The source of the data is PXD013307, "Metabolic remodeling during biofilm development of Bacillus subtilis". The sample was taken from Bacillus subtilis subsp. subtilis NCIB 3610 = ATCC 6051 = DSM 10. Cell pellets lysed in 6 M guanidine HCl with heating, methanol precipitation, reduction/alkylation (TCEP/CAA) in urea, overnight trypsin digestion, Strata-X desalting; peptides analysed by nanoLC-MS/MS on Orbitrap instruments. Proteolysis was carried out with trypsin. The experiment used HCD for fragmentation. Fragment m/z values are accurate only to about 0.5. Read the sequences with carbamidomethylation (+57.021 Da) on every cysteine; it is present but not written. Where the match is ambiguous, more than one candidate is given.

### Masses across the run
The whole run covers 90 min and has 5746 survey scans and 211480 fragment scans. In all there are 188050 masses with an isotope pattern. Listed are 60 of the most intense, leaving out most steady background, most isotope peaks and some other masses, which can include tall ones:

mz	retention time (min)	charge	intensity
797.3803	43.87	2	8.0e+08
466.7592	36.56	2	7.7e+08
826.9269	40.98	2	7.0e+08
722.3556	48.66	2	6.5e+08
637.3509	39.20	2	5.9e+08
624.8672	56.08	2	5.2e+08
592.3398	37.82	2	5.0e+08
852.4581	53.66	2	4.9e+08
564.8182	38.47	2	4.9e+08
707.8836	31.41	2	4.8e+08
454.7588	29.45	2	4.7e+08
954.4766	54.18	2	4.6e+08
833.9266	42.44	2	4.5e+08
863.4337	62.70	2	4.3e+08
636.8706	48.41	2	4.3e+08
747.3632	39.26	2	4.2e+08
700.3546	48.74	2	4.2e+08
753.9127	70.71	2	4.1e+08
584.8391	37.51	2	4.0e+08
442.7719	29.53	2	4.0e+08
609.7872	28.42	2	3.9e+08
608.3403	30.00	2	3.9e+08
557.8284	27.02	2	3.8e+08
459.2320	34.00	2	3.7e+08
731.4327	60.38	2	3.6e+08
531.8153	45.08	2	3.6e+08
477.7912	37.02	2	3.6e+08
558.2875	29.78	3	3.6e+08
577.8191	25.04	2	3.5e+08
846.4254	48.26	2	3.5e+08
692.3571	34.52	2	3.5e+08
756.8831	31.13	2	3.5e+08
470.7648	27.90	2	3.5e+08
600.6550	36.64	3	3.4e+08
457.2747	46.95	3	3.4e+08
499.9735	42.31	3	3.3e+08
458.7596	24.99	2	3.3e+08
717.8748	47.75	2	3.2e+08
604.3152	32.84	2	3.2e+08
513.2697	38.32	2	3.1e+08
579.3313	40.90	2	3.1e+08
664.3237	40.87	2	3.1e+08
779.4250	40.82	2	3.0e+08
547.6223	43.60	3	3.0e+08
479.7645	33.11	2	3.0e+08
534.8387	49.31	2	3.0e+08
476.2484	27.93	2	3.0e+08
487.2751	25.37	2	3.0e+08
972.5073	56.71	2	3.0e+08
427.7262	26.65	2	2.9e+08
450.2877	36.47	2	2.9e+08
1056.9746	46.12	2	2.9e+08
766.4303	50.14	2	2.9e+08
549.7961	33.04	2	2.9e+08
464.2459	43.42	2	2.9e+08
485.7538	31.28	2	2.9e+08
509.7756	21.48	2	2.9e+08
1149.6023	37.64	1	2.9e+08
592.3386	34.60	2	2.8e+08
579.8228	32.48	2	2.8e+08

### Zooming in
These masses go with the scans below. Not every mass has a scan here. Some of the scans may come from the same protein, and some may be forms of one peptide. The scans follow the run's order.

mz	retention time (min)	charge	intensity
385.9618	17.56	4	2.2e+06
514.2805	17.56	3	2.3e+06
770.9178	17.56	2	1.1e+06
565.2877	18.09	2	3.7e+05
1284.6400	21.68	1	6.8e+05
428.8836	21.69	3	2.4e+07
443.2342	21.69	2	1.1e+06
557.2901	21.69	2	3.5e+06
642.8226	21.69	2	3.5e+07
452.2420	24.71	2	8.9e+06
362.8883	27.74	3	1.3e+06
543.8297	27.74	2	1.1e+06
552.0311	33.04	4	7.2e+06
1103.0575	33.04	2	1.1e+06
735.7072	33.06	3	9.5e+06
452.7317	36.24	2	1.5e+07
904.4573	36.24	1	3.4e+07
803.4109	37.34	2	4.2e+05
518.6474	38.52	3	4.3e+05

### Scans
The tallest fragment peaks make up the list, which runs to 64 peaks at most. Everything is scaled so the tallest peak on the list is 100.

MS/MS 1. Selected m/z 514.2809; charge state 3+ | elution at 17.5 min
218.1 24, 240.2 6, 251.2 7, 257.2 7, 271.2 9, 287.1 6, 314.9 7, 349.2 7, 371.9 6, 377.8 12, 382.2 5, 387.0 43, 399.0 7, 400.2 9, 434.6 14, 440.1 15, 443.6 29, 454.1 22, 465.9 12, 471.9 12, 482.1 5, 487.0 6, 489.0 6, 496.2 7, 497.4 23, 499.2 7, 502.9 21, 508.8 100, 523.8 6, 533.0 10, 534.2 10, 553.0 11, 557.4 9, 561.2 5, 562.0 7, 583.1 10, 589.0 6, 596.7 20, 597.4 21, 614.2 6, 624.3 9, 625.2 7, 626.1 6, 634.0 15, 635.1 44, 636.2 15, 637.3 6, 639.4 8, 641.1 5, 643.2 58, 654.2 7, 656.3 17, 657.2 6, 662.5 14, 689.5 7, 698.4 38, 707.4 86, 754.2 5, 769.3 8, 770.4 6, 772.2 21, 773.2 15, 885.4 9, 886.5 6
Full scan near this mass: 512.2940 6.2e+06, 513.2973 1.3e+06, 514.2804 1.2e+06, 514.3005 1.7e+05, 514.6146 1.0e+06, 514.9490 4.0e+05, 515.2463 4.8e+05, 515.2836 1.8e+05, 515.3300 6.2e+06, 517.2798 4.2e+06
Proposed peptide: KKGNVEIHTNAMAK
Est. probability: 0.99
Next best: n/a
Protein: Dihydrolipoyl dehydrogenase (pdhD, P21880)
Marked peaks: y2 at 218.1, y3 at 349.2, y7(2+) at 387.0, y8(2+) at 443.6, b8(2+) at 454.1, y5 at 534.2, y10(2+) at 557.4, b10(2+) at 561.2, b11(2+) at 596.7, y11(2+) at 614.2, y6 at 635.1, y6 iso1 at 636.2, y12(2+) at 643.2, b6 at 656.3, b6 iso1 at 657.2, b12(2+) at 662.5, b7 at 769.3, y7 at 772.2, y8 at 885.4, y8 iso1 at 886.5

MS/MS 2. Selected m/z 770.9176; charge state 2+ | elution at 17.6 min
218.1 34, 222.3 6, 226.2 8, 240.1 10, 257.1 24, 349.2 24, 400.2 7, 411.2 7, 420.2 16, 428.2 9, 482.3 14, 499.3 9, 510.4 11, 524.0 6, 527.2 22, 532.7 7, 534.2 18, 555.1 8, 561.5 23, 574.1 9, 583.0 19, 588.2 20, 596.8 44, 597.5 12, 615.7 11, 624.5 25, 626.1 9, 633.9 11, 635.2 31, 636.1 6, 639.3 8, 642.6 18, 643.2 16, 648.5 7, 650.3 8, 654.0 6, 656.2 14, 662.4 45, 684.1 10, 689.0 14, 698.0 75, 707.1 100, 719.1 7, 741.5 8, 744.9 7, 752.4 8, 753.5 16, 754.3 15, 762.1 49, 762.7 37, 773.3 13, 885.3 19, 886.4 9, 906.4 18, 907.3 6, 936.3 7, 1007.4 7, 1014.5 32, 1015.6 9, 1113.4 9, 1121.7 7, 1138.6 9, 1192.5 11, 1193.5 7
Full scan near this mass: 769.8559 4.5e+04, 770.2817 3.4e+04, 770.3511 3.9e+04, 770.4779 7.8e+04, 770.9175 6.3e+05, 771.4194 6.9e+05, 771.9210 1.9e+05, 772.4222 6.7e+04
Same neutral mass as scan 1, in a different charge state and at about the same time. Shared peaks include that scan's b10(2+), b11(2+), b12(2+), y2, y3, y5, y6 and y8.
Proposed peptide: KKGNVEIHTNAMAK
Est. probability: 0.99
Next best: n/a
Protein: Dihydrolipoyl dehydrogenase (pdhD, P21880)
Marked peaks: y2 at 218.1, b2-NH3 at 240.1, b2 at 257.1, y3 at 349.2, a4 at 400.2, b4-NH3 at 411.2, y4 at 420.2, b4 at 428.2, a5 at 499.3, b5-NH3 at 510.4, b5 at 527.2, y5 at 534.2, b10(2+) at 561.5, b11(2+) at 596.8, y6 at 635.2, y6 iso1 at 636.1, b6-NH3 at 639.3, b6 at 656.2, b12(2+) at 662.4, b13(2+) or y13-H2O(2+) at 698.0, y13(2+) at 707.1, a7 at 741.5, b7-NH3 at 752.4, precursor-H2O(2+) at 762.1, precursor-NH3(2+) at 762.7, y8 at 885.3, y8 iso1 at 886.4, b8 at 906.4, b8 iso1 at 907.3, b9 at 1007.4, y9 at 1014.5, y9 iso1 at 1015.6, y10 at 1113.4, b10 at 1121.7, b11 at 1192.5, b11 iso1 at 1193.5

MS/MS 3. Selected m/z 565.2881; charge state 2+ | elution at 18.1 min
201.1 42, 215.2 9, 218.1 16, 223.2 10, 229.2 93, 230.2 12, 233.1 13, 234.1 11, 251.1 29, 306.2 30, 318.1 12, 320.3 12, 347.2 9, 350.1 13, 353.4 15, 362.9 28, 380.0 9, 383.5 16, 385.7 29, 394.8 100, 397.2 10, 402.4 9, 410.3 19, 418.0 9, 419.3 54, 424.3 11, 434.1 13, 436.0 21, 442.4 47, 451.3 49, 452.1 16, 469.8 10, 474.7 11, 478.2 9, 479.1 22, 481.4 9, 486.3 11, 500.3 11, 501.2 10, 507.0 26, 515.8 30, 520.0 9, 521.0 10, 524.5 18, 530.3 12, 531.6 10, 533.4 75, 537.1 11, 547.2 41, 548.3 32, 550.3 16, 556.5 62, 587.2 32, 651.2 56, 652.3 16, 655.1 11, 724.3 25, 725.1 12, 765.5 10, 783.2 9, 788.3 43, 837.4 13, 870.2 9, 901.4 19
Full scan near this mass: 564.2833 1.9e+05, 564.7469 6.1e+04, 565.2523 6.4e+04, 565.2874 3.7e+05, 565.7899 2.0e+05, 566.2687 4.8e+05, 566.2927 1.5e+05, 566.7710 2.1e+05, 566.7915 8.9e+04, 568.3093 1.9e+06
Proposed peptide: VEIHTNAM[+15.9949]AK
Est. probability: 0.99
Next best: n/a
Protein: Dihydrolipoyl dehydrogenase (pdhD, P21880)
Marked peaks: a2 at 201.1, y2 at 218.1, b2 at 229.2, y7(2+) at 394.8, y8(2+) at 451.3, b4 at 479.1, y9(2+) at 515.8, y5 at 550.3, precursor-H2O(2+) at 556.5, y6 at 651.2, y6 iso1 at 652.3, y7 at 788.3, y8 at 901.4

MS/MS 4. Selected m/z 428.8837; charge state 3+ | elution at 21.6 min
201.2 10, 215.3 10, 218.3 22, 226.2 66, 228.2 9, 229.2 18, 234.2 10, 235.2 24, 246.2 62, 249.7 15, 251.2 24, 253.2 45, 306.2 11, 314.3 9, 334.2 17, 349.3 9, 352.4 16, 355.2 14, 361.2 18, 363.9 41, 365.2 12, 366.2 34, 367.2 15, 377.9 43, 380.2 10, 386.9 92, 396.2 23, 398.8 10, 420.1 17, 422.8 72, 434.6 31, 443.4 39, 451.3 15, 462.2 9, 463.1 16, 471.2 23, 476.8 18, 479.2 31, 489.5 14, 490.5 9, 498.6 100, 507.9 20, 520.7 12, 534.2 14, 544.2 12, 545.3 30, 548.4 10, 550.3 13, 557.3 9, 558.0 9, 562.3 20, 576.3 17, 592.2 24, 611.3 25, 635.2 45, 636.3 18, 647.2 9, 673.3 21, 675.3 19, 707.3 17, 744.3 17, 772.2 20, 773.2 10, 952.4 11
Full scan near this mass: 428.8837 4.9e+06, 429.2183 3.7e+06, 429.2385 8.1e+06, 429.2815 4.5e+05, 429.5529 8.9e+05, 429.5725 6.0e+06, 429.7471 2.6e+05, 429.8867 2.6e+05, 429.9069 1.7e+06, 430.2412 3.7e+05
Compared with scan 2, the neutral mass is about 256.19 Da lighter. Recurring here: that scan's y2, y3, y4, y5 and y6.
Proposed peptide: GNVEIHTNAMAK
Est. probability: 0.99
Next best: n/a
Protein: Dihydrolipoyl dehydrogenase (pdhD, P21880)
Marked peaks: y2 at 218.3, y3 at 349.3, y7(2+) at 386.9, y4 at 420.1, precursor-H2O(3+) at 422.8, y8(2+) at 443.4, y9(2+) at 507.9, y5 at 534.2, y10(2+) at 557.3, y6 at 635.2, y6 iso1 at 636.3, y7 at 772.2, y7 iso1 at 773.2

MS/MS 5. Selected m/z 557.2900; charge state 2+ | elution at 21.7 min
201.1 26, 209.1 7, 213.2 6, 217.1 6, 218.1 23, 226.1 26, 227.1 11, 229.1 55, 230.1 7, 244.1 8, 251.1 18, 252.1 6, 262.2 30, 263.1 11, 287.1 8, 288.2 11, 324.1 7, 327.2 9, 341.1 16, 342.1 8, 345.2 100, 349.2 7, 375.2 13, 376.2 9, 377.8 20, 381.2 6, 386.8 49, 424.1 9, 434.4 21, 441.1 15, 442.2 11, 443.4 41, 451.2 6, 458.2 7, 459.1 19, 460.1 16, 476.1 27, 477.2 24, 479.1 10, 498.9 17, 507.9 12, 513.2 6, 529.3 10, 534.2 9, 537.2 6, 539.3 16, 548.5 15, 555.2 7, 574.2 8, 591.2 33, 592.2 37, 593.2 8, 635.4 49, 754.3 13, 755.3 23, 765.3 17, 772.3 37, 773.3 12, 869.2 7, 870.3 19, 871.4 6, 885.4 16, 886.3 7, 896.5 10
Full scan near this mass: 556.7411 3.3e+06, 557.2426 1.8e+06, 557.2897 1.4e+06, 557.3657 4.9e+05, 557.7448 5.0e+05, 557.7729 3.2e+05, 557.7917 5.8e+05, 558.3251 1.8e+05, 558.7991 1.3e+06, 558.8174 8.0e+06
Relative to scan 3, this peptide measures about 16.00 Da lighter. Shared peaks include scan 3's b2, b4 and y2. Moved by the same mass, divided by the ion's charge: scan 3's y5 to 534.2, y6 to 635.4, y7 to 772.3, y7(2+) to 386.8, y8 to 885.4.
Proposed peptide: VEIHTNAMAK
Est. probability: 0.99
Next best: n/a
Protein: Dihydrolipoyl dehydrogenase (pdhD, P21880)
Marked peaks: a2 or y2-NH3 at 201.1, y2 at 218.1, b2 at 229.1, b3-H2O at 324.1, y3 at 349.2, y7(2+) at 386.8, y8(2+) at 443.4, a4 at 451.2, b4 at 479.1, y9(2+) at 507.9, y5 at 534.2, precursor-H2O(2+) at 548.5, y6 at 635.4, b7 at 765.3, y7 at 772.3, y7 iso1 at 773.3, y8 at 885.4, y8 iso1 at 886.3, b8 at 896.5

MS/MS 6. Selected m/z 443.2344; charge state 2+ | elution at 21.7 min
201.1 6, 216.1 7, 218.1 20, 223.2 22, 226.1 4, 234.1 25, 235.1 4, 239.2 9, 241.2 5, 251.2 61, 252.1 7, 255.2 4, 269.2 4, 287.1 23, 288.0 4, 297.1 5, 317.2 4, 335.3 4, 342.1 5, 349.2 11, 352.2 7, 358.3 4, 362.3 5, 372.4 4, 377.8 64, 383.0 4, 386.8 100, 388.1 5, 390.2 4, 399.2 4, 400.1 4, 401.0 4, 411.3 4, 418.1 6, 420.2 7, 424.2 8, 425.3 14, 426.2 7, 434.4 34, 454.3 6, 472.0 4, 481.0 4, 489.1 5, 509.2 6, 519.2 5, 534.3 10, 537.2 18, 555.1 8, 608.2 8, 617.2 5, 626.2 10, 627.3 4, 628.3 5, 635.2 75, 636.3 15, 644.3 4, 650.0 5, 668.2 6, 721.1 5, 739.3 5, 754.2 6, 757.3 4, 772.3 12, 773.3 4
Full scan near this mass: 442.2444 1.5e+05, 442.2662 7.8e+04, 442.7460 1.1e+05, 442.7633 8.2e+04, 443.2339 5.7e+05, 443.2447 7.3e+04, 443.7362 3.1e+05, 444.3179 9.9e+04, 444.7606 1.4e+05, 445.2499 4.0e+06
Relative to scan 5, this peptide measures about 228.11 Da lighter. The two peak together, so the shorter may have broken off the longer in the ion source. Recurring here: scan 5's y2, y3, y5, y6, y7 and y7(2+). Shifted by that mass: that scan's b4 to 251.2 (b2 here), b7 to 537.2 (b5 here), b8 to 668.2 (b6 here).
Proposed peptide: IHTNAMAK
Est. probability: 0.99
Next best: n/a
Protein: Dihydrolipoyl dehydrogenase (pdhD, P21880)
Marked peaks: y2 at 218.1, a2 at 223.2, b2 at 251.2, y3 at 349.2, b3 at 352.2, y7-H2O(2+) at 377.8, y7(2+) at 386.8, y4 at 420.2, precursor-H2O(2+) at 434.4, a5 at 509.2, b5-H2O at 519.2, y5 at 534.3, b5 at 537.2, y6 at 635.2, y6 iso1 at 636.3, b6 at 668.2, b7 at 739.3, y7 at 772.3, y7 iso1 at 773.3

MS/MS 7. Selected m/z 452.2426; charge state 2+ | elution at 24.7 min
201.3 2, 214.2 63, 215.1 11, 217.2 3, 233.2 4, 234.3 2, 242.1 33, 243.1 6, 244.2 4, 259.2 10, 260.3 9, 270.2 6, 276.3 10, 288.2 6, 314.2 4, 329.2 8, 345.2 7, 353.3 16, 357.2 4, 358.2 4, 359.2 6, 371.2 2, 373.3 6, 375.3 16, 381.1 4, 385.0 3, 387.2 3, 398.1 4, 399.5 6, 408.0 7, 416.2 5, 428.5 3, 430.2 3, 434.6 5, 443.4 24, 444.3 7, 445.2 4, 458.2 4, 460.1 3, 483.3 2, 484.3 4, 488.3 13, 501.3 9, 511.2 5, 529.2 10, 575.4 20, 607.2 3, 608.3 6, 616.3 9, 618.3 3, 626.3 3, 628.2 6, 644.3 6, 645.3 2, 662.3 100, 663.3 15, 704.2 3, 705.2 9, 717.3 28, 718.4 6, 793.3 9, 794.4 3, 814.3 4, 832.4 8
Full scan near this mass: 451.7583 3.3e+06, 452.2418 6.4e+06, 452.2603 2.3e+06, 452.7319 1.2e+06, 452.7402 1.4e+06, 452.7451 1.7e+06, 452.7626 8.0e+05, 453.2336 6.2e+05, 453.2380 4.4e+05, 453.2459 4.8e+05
Proposed peptide: QMS[-18.0106]SLVTR
Est. probability: 0.80
Next best: n/a
Protein: Dihydrolipoyl dehydrogenase (pdhD, P21880), if the peptide is right
Marked peaks: b2-H2O at 242.1, y2-NH3 at 259.2, y2 at 276.3, b3 at 329.2, y3 at 375.3, b4-H2O at 398.1, b4 at 416.2, precursor-H2O(2+) at 443.4, y4 at 488.3, a5 at 501.3, b5-H2O at 511.2, b5 at 529.2, y5 at 575.4

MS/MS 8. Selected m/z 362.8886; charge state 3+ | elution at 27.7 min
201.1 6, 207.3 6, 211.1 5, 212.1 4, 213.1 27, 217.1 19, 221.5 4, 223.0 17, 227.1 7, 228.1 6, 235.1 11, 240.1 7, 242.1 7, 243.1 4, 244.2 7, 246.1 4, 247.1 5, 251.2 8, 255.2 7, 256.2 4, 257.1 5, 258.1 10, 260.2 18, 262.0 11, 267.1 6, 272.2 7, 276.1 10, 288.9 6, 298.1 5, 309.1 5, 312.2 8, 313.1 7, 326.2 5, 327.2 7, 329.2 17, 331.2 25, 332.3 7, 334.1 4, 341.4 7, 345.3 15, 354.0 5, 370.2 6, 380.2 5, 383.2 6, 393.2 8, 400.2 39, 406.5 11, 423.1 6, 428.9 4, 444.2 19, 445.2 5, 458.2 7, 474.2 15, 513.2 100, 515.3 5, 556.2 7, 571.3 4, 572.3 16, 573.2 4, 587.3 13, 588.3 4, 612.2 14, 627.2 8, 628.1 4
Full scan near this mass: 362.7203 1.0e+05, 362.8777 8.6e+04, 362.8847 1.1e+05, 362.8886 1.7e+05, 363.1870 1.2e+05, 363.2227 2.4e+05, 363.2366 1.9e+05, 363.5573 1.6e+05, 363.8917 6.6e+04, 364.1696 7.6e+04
Proposed peptide: VLNSTGALALK
Est. probability: 0.90
Next best: SEGLKQLALK 0.05
Another sequence also explains some of the peaks.
Protein: Dihydrolipoyl dehydrogenase (pdhD, P21880)
Marked peaks for the leading candidate: b2 at 213.1, y5(2+) or b5(2+) at 258.1, y2 at 260.2, b3 at 327.2, y3 at 331.2, y4 at 444.2, y4 iso1 at 445.2, y6 or b6 at 572.3

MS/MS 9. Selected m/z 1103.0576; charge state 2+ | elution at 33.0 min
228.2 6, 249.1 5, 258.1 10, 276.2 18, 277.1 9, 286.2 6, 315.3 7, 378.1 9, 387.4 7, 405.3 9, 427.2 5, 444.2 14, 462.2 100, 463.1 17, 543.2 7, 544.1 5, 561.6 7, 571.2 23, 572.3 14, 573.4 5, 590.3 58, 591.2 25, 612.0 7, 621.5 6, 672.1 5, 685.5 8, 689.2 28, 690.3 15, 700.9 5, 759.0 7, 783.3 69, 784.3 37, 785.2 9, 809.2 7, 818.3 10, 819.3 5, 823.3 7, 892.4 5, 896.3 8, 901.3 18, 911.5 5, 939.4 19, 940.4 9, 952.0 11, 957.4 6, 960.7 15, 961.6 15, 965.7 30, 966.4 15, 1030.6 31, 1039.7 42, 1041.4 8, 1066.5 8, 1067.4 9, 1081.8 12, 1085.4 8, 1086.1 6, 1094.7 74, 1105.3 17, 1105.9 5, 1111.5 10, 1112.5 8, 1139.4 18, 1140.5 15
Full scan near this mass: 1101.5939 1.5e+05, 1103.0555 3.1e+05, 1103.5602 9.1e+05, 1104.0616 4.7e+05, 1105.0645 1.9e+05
Proposed peptide: GVEERPDGVTVTFEVKGEEK
Est. probability: 0.99
Next best: n/a
Protein: Dihydrolipoyl dehydrogenase (pdhD, P21880)
Marked peaks: a3 or y2-H2O at 258.1, y2 at 276.2, b3 at 286.2, y3 at 405.3, y4-H2O at 444.2, y4 at 462.2, y4 iso1 at 463.1, a5 at 543.2, b5 at 571.2, y5 at 590.3, y5 iso1 at 591.2, y6 at 689.2, y6 iso1 at 690.3, b7 at 783.3, b7 iso1 at 784.3, y7 at 818.3, y7 iso1 at 819.3, b8-NH3 at 823.3, a9 at 911.5, b9 at 939.4, b9 iso1 at 940.4, y17(2+) at 960.7, b18(2+) or y8 at 965.7, y9 at 1066.5, b11 at 1139.4, b11 iso1 at 1140.5

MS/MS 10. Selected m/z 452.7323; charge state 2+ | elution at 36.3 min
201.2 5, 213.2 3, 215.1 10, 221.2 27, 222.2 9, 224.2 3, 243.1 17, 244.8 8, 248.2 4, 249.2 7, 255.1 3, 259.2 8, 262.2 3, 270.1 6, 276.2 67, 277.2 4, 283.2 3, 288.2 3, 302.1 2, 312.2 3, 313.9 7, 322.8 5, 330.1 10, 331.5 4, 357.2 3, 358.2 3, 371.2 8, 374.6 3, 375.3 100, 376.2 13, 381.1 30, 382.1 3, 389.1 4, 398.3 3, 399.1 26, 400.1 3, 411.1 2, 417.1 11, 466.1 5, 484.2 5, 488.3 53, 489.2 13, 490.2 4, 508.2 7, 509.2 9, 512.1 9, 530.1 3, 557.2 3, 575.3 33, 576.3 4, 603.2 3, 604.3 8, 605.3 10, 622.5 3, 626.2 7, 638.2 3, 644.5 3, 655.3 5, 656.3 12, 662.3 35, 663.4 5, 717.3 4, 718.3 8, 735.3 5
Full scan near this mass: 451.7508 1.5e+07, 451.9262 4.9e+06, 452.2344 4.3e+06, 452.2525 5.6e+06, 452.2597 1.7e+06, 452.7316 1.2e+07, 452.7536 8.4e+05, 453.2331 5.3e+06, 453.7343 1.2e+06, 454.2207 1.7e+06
Proposed peptide: [-17.0265]-QMSSLVTR
Est. probability: 0.99
Next best: n/a
Protein: Dihydrolipoyl dehydrogenase (pdhD, P21880)
Marked peaks: a2 at 215.1, b2 at 243.1, y2-NH3 at 259.2, y2 at 276.2, a3 at 302.1, b3-H2O at 312.2, b3 at 330.1, y3-H2O at 357.2, y3-NH3 at 358.2, y3 at 375.3, y3 iso1 at 376.2, b4-H2O at 399.1, b4 at 417.1, y4 at 488.3, y4 iso1 at 489.2, b5-H2O at 512.1, y5 at 575.3, y5 iso1 at 576.3, y6 at 662.3, y6 iso1 at 663.4

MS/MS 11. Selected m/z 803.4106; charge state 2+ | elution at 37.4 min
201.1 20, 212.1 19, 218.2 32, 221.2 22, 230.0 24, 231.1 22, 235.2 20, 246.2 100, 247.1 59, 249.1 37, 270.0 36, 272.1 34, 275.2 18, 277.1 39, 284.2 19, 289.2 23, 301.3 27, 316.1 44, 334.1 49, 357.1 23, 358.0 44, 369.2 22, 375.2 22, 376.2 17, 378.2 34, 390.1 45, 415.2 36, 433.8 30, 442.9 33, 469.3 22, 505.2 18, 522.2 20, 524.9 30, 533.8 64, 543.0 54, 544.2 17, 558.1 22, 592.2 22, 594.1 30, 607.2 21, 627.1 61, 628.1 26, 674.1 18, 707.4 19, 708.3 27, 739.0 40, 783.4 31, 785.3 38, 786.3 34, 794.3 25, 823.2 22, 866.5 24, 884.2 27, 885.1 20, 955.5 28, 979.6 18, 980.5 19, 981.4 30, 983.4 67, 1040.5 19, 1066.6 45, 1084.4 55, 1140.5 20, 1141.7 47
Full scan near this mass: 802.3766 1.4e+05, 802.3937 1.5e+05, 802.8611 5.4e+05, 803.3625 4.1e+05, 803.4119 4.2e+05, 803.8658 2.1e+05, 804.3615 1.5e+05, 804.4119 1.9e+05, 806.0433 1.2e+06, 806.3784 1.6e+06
Proposed peptide: EERPDGVTVTFEVK
Est. probability: 0.99
Next best: n/a
Protein: Dihydrolipoyl dehydrogenase (pdhD, P21880)
Marked peaks: y2 at 246.2, y3-H2O at 357.1, y3 at 375.2, b3 at 415.2, b8(2+) at 442.9, y4-NH3 at 505.2, y4 at 522.2, b5 at 627.1, b5 iso1 at 628.1, y13(2+) at 739.0, b7 at 783.4, precursor-H2O(2+) at 794.3, y7 at 823.2, b8 at 884.2, y9 at 979.6, b9 at 983.4, b10 at 1084.4

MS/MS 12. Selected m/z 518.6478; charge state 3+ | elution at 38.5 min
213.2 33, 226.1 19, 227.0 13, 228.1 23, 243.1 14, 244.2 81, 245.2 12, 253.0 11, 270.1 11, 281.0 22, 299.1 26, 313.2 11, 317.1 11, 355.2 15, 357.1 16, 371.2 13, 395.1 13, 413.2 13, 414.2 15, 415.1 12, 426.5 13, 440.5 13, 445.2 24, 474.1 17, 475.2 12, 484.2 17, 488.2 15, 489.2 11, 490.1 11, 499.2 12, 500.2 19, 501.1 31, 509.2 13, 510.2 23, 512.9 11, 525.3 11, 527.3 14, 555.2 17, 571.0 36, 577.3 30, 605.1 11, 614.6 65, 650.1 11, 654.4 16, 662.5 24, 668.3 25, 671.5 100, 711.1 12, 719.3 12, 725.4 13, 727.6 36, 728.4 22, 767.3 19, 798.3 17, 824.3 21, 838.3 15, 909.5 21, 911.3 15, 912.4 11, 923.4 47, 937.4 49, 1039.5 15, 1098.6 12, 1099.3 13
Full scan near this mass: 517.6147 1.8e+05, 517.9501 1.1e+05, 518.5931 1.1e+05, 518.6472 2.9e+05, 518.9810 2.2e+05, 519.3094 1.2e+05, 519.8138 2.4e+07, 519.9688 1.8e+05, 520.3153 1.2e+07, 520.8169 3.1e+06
Proposed peptide: VLNSTGALALKEIPK
Est. probability: 0.99
Next best: n/a
Protein: Dihydrolipoyl dehydrogenase (pdhD, P21880)
Marked peaks: b2 at 213.2, y2-H2O at 226.1, y2 at 244.2, y3 at 357.1, b4 or b9(2+) at 414.2, precursor-H2O(3+) at 512.9, y11(2+) at 571.0, y5 or y12(2+) at 614.6, y13(2+) at 671.5, y6 at 727.6

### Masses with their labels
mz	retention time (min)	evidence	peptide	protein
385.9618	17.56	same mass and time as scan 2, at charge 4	KKGNVEIHTNAMAK	pdhD
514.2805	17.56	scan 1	KKGNVEIHTNAMAK	pdhD
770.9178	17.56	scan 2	KKGNVEIHTNAMAK	pdhD
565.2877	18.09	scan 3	VEIHTNAM[+15.9949]AK	pdhD
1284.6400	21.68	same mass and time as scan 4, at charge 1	GNVEIHTNAMAK	pdhD
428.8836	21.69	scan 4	GNVEIHTNAMAK	pdhD
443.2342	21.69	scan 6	IHTNAMAK	pdhD
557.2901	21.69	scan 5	VEIHTNAMAK	pdhD
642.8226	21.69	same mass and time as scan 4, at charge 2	GNVEIHTNAMAK	pdhD
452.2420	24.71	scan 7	QMS[-18.0106]SLVTR (uncertain)	pdhD, if the peptide is right
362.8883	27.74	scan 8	VLNSTGALALK	pdhD
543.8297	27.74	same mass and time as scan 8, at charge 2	VLNSTGALALK	pdhD
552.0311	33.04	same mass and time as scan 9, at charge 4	GVEERPDGVTVTFEVKGEEK	pdhD
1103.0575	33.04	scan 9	GVEERPDGVTVTFEVKGEEK	pdhD
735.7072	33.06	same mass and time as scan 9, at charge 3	GVEERPDGVTVTFEVKGEEK	pdhD
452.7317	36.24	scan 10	[-17.0265]-QMSSLVTR	pdhD
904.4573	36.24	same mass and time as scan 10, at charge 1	[-17.0265]-QMSSLVTR	pdhD
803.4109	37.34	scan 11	EERPDGVTVTFEVK	pdhD
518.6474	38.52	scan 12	VLNSTGALALKEIPK	pdhD

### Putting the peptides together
- Scans 1, 2, 3, 4, 5, 6, 8, 9, 10, 11 and 12: 9 peptides of Dihydrolipoyl dehydrogenase (pdhD, P21880). These scans cover residues 163-177, 218-225 and 229-262 of its 470 residues. Scan 7 may belong here too.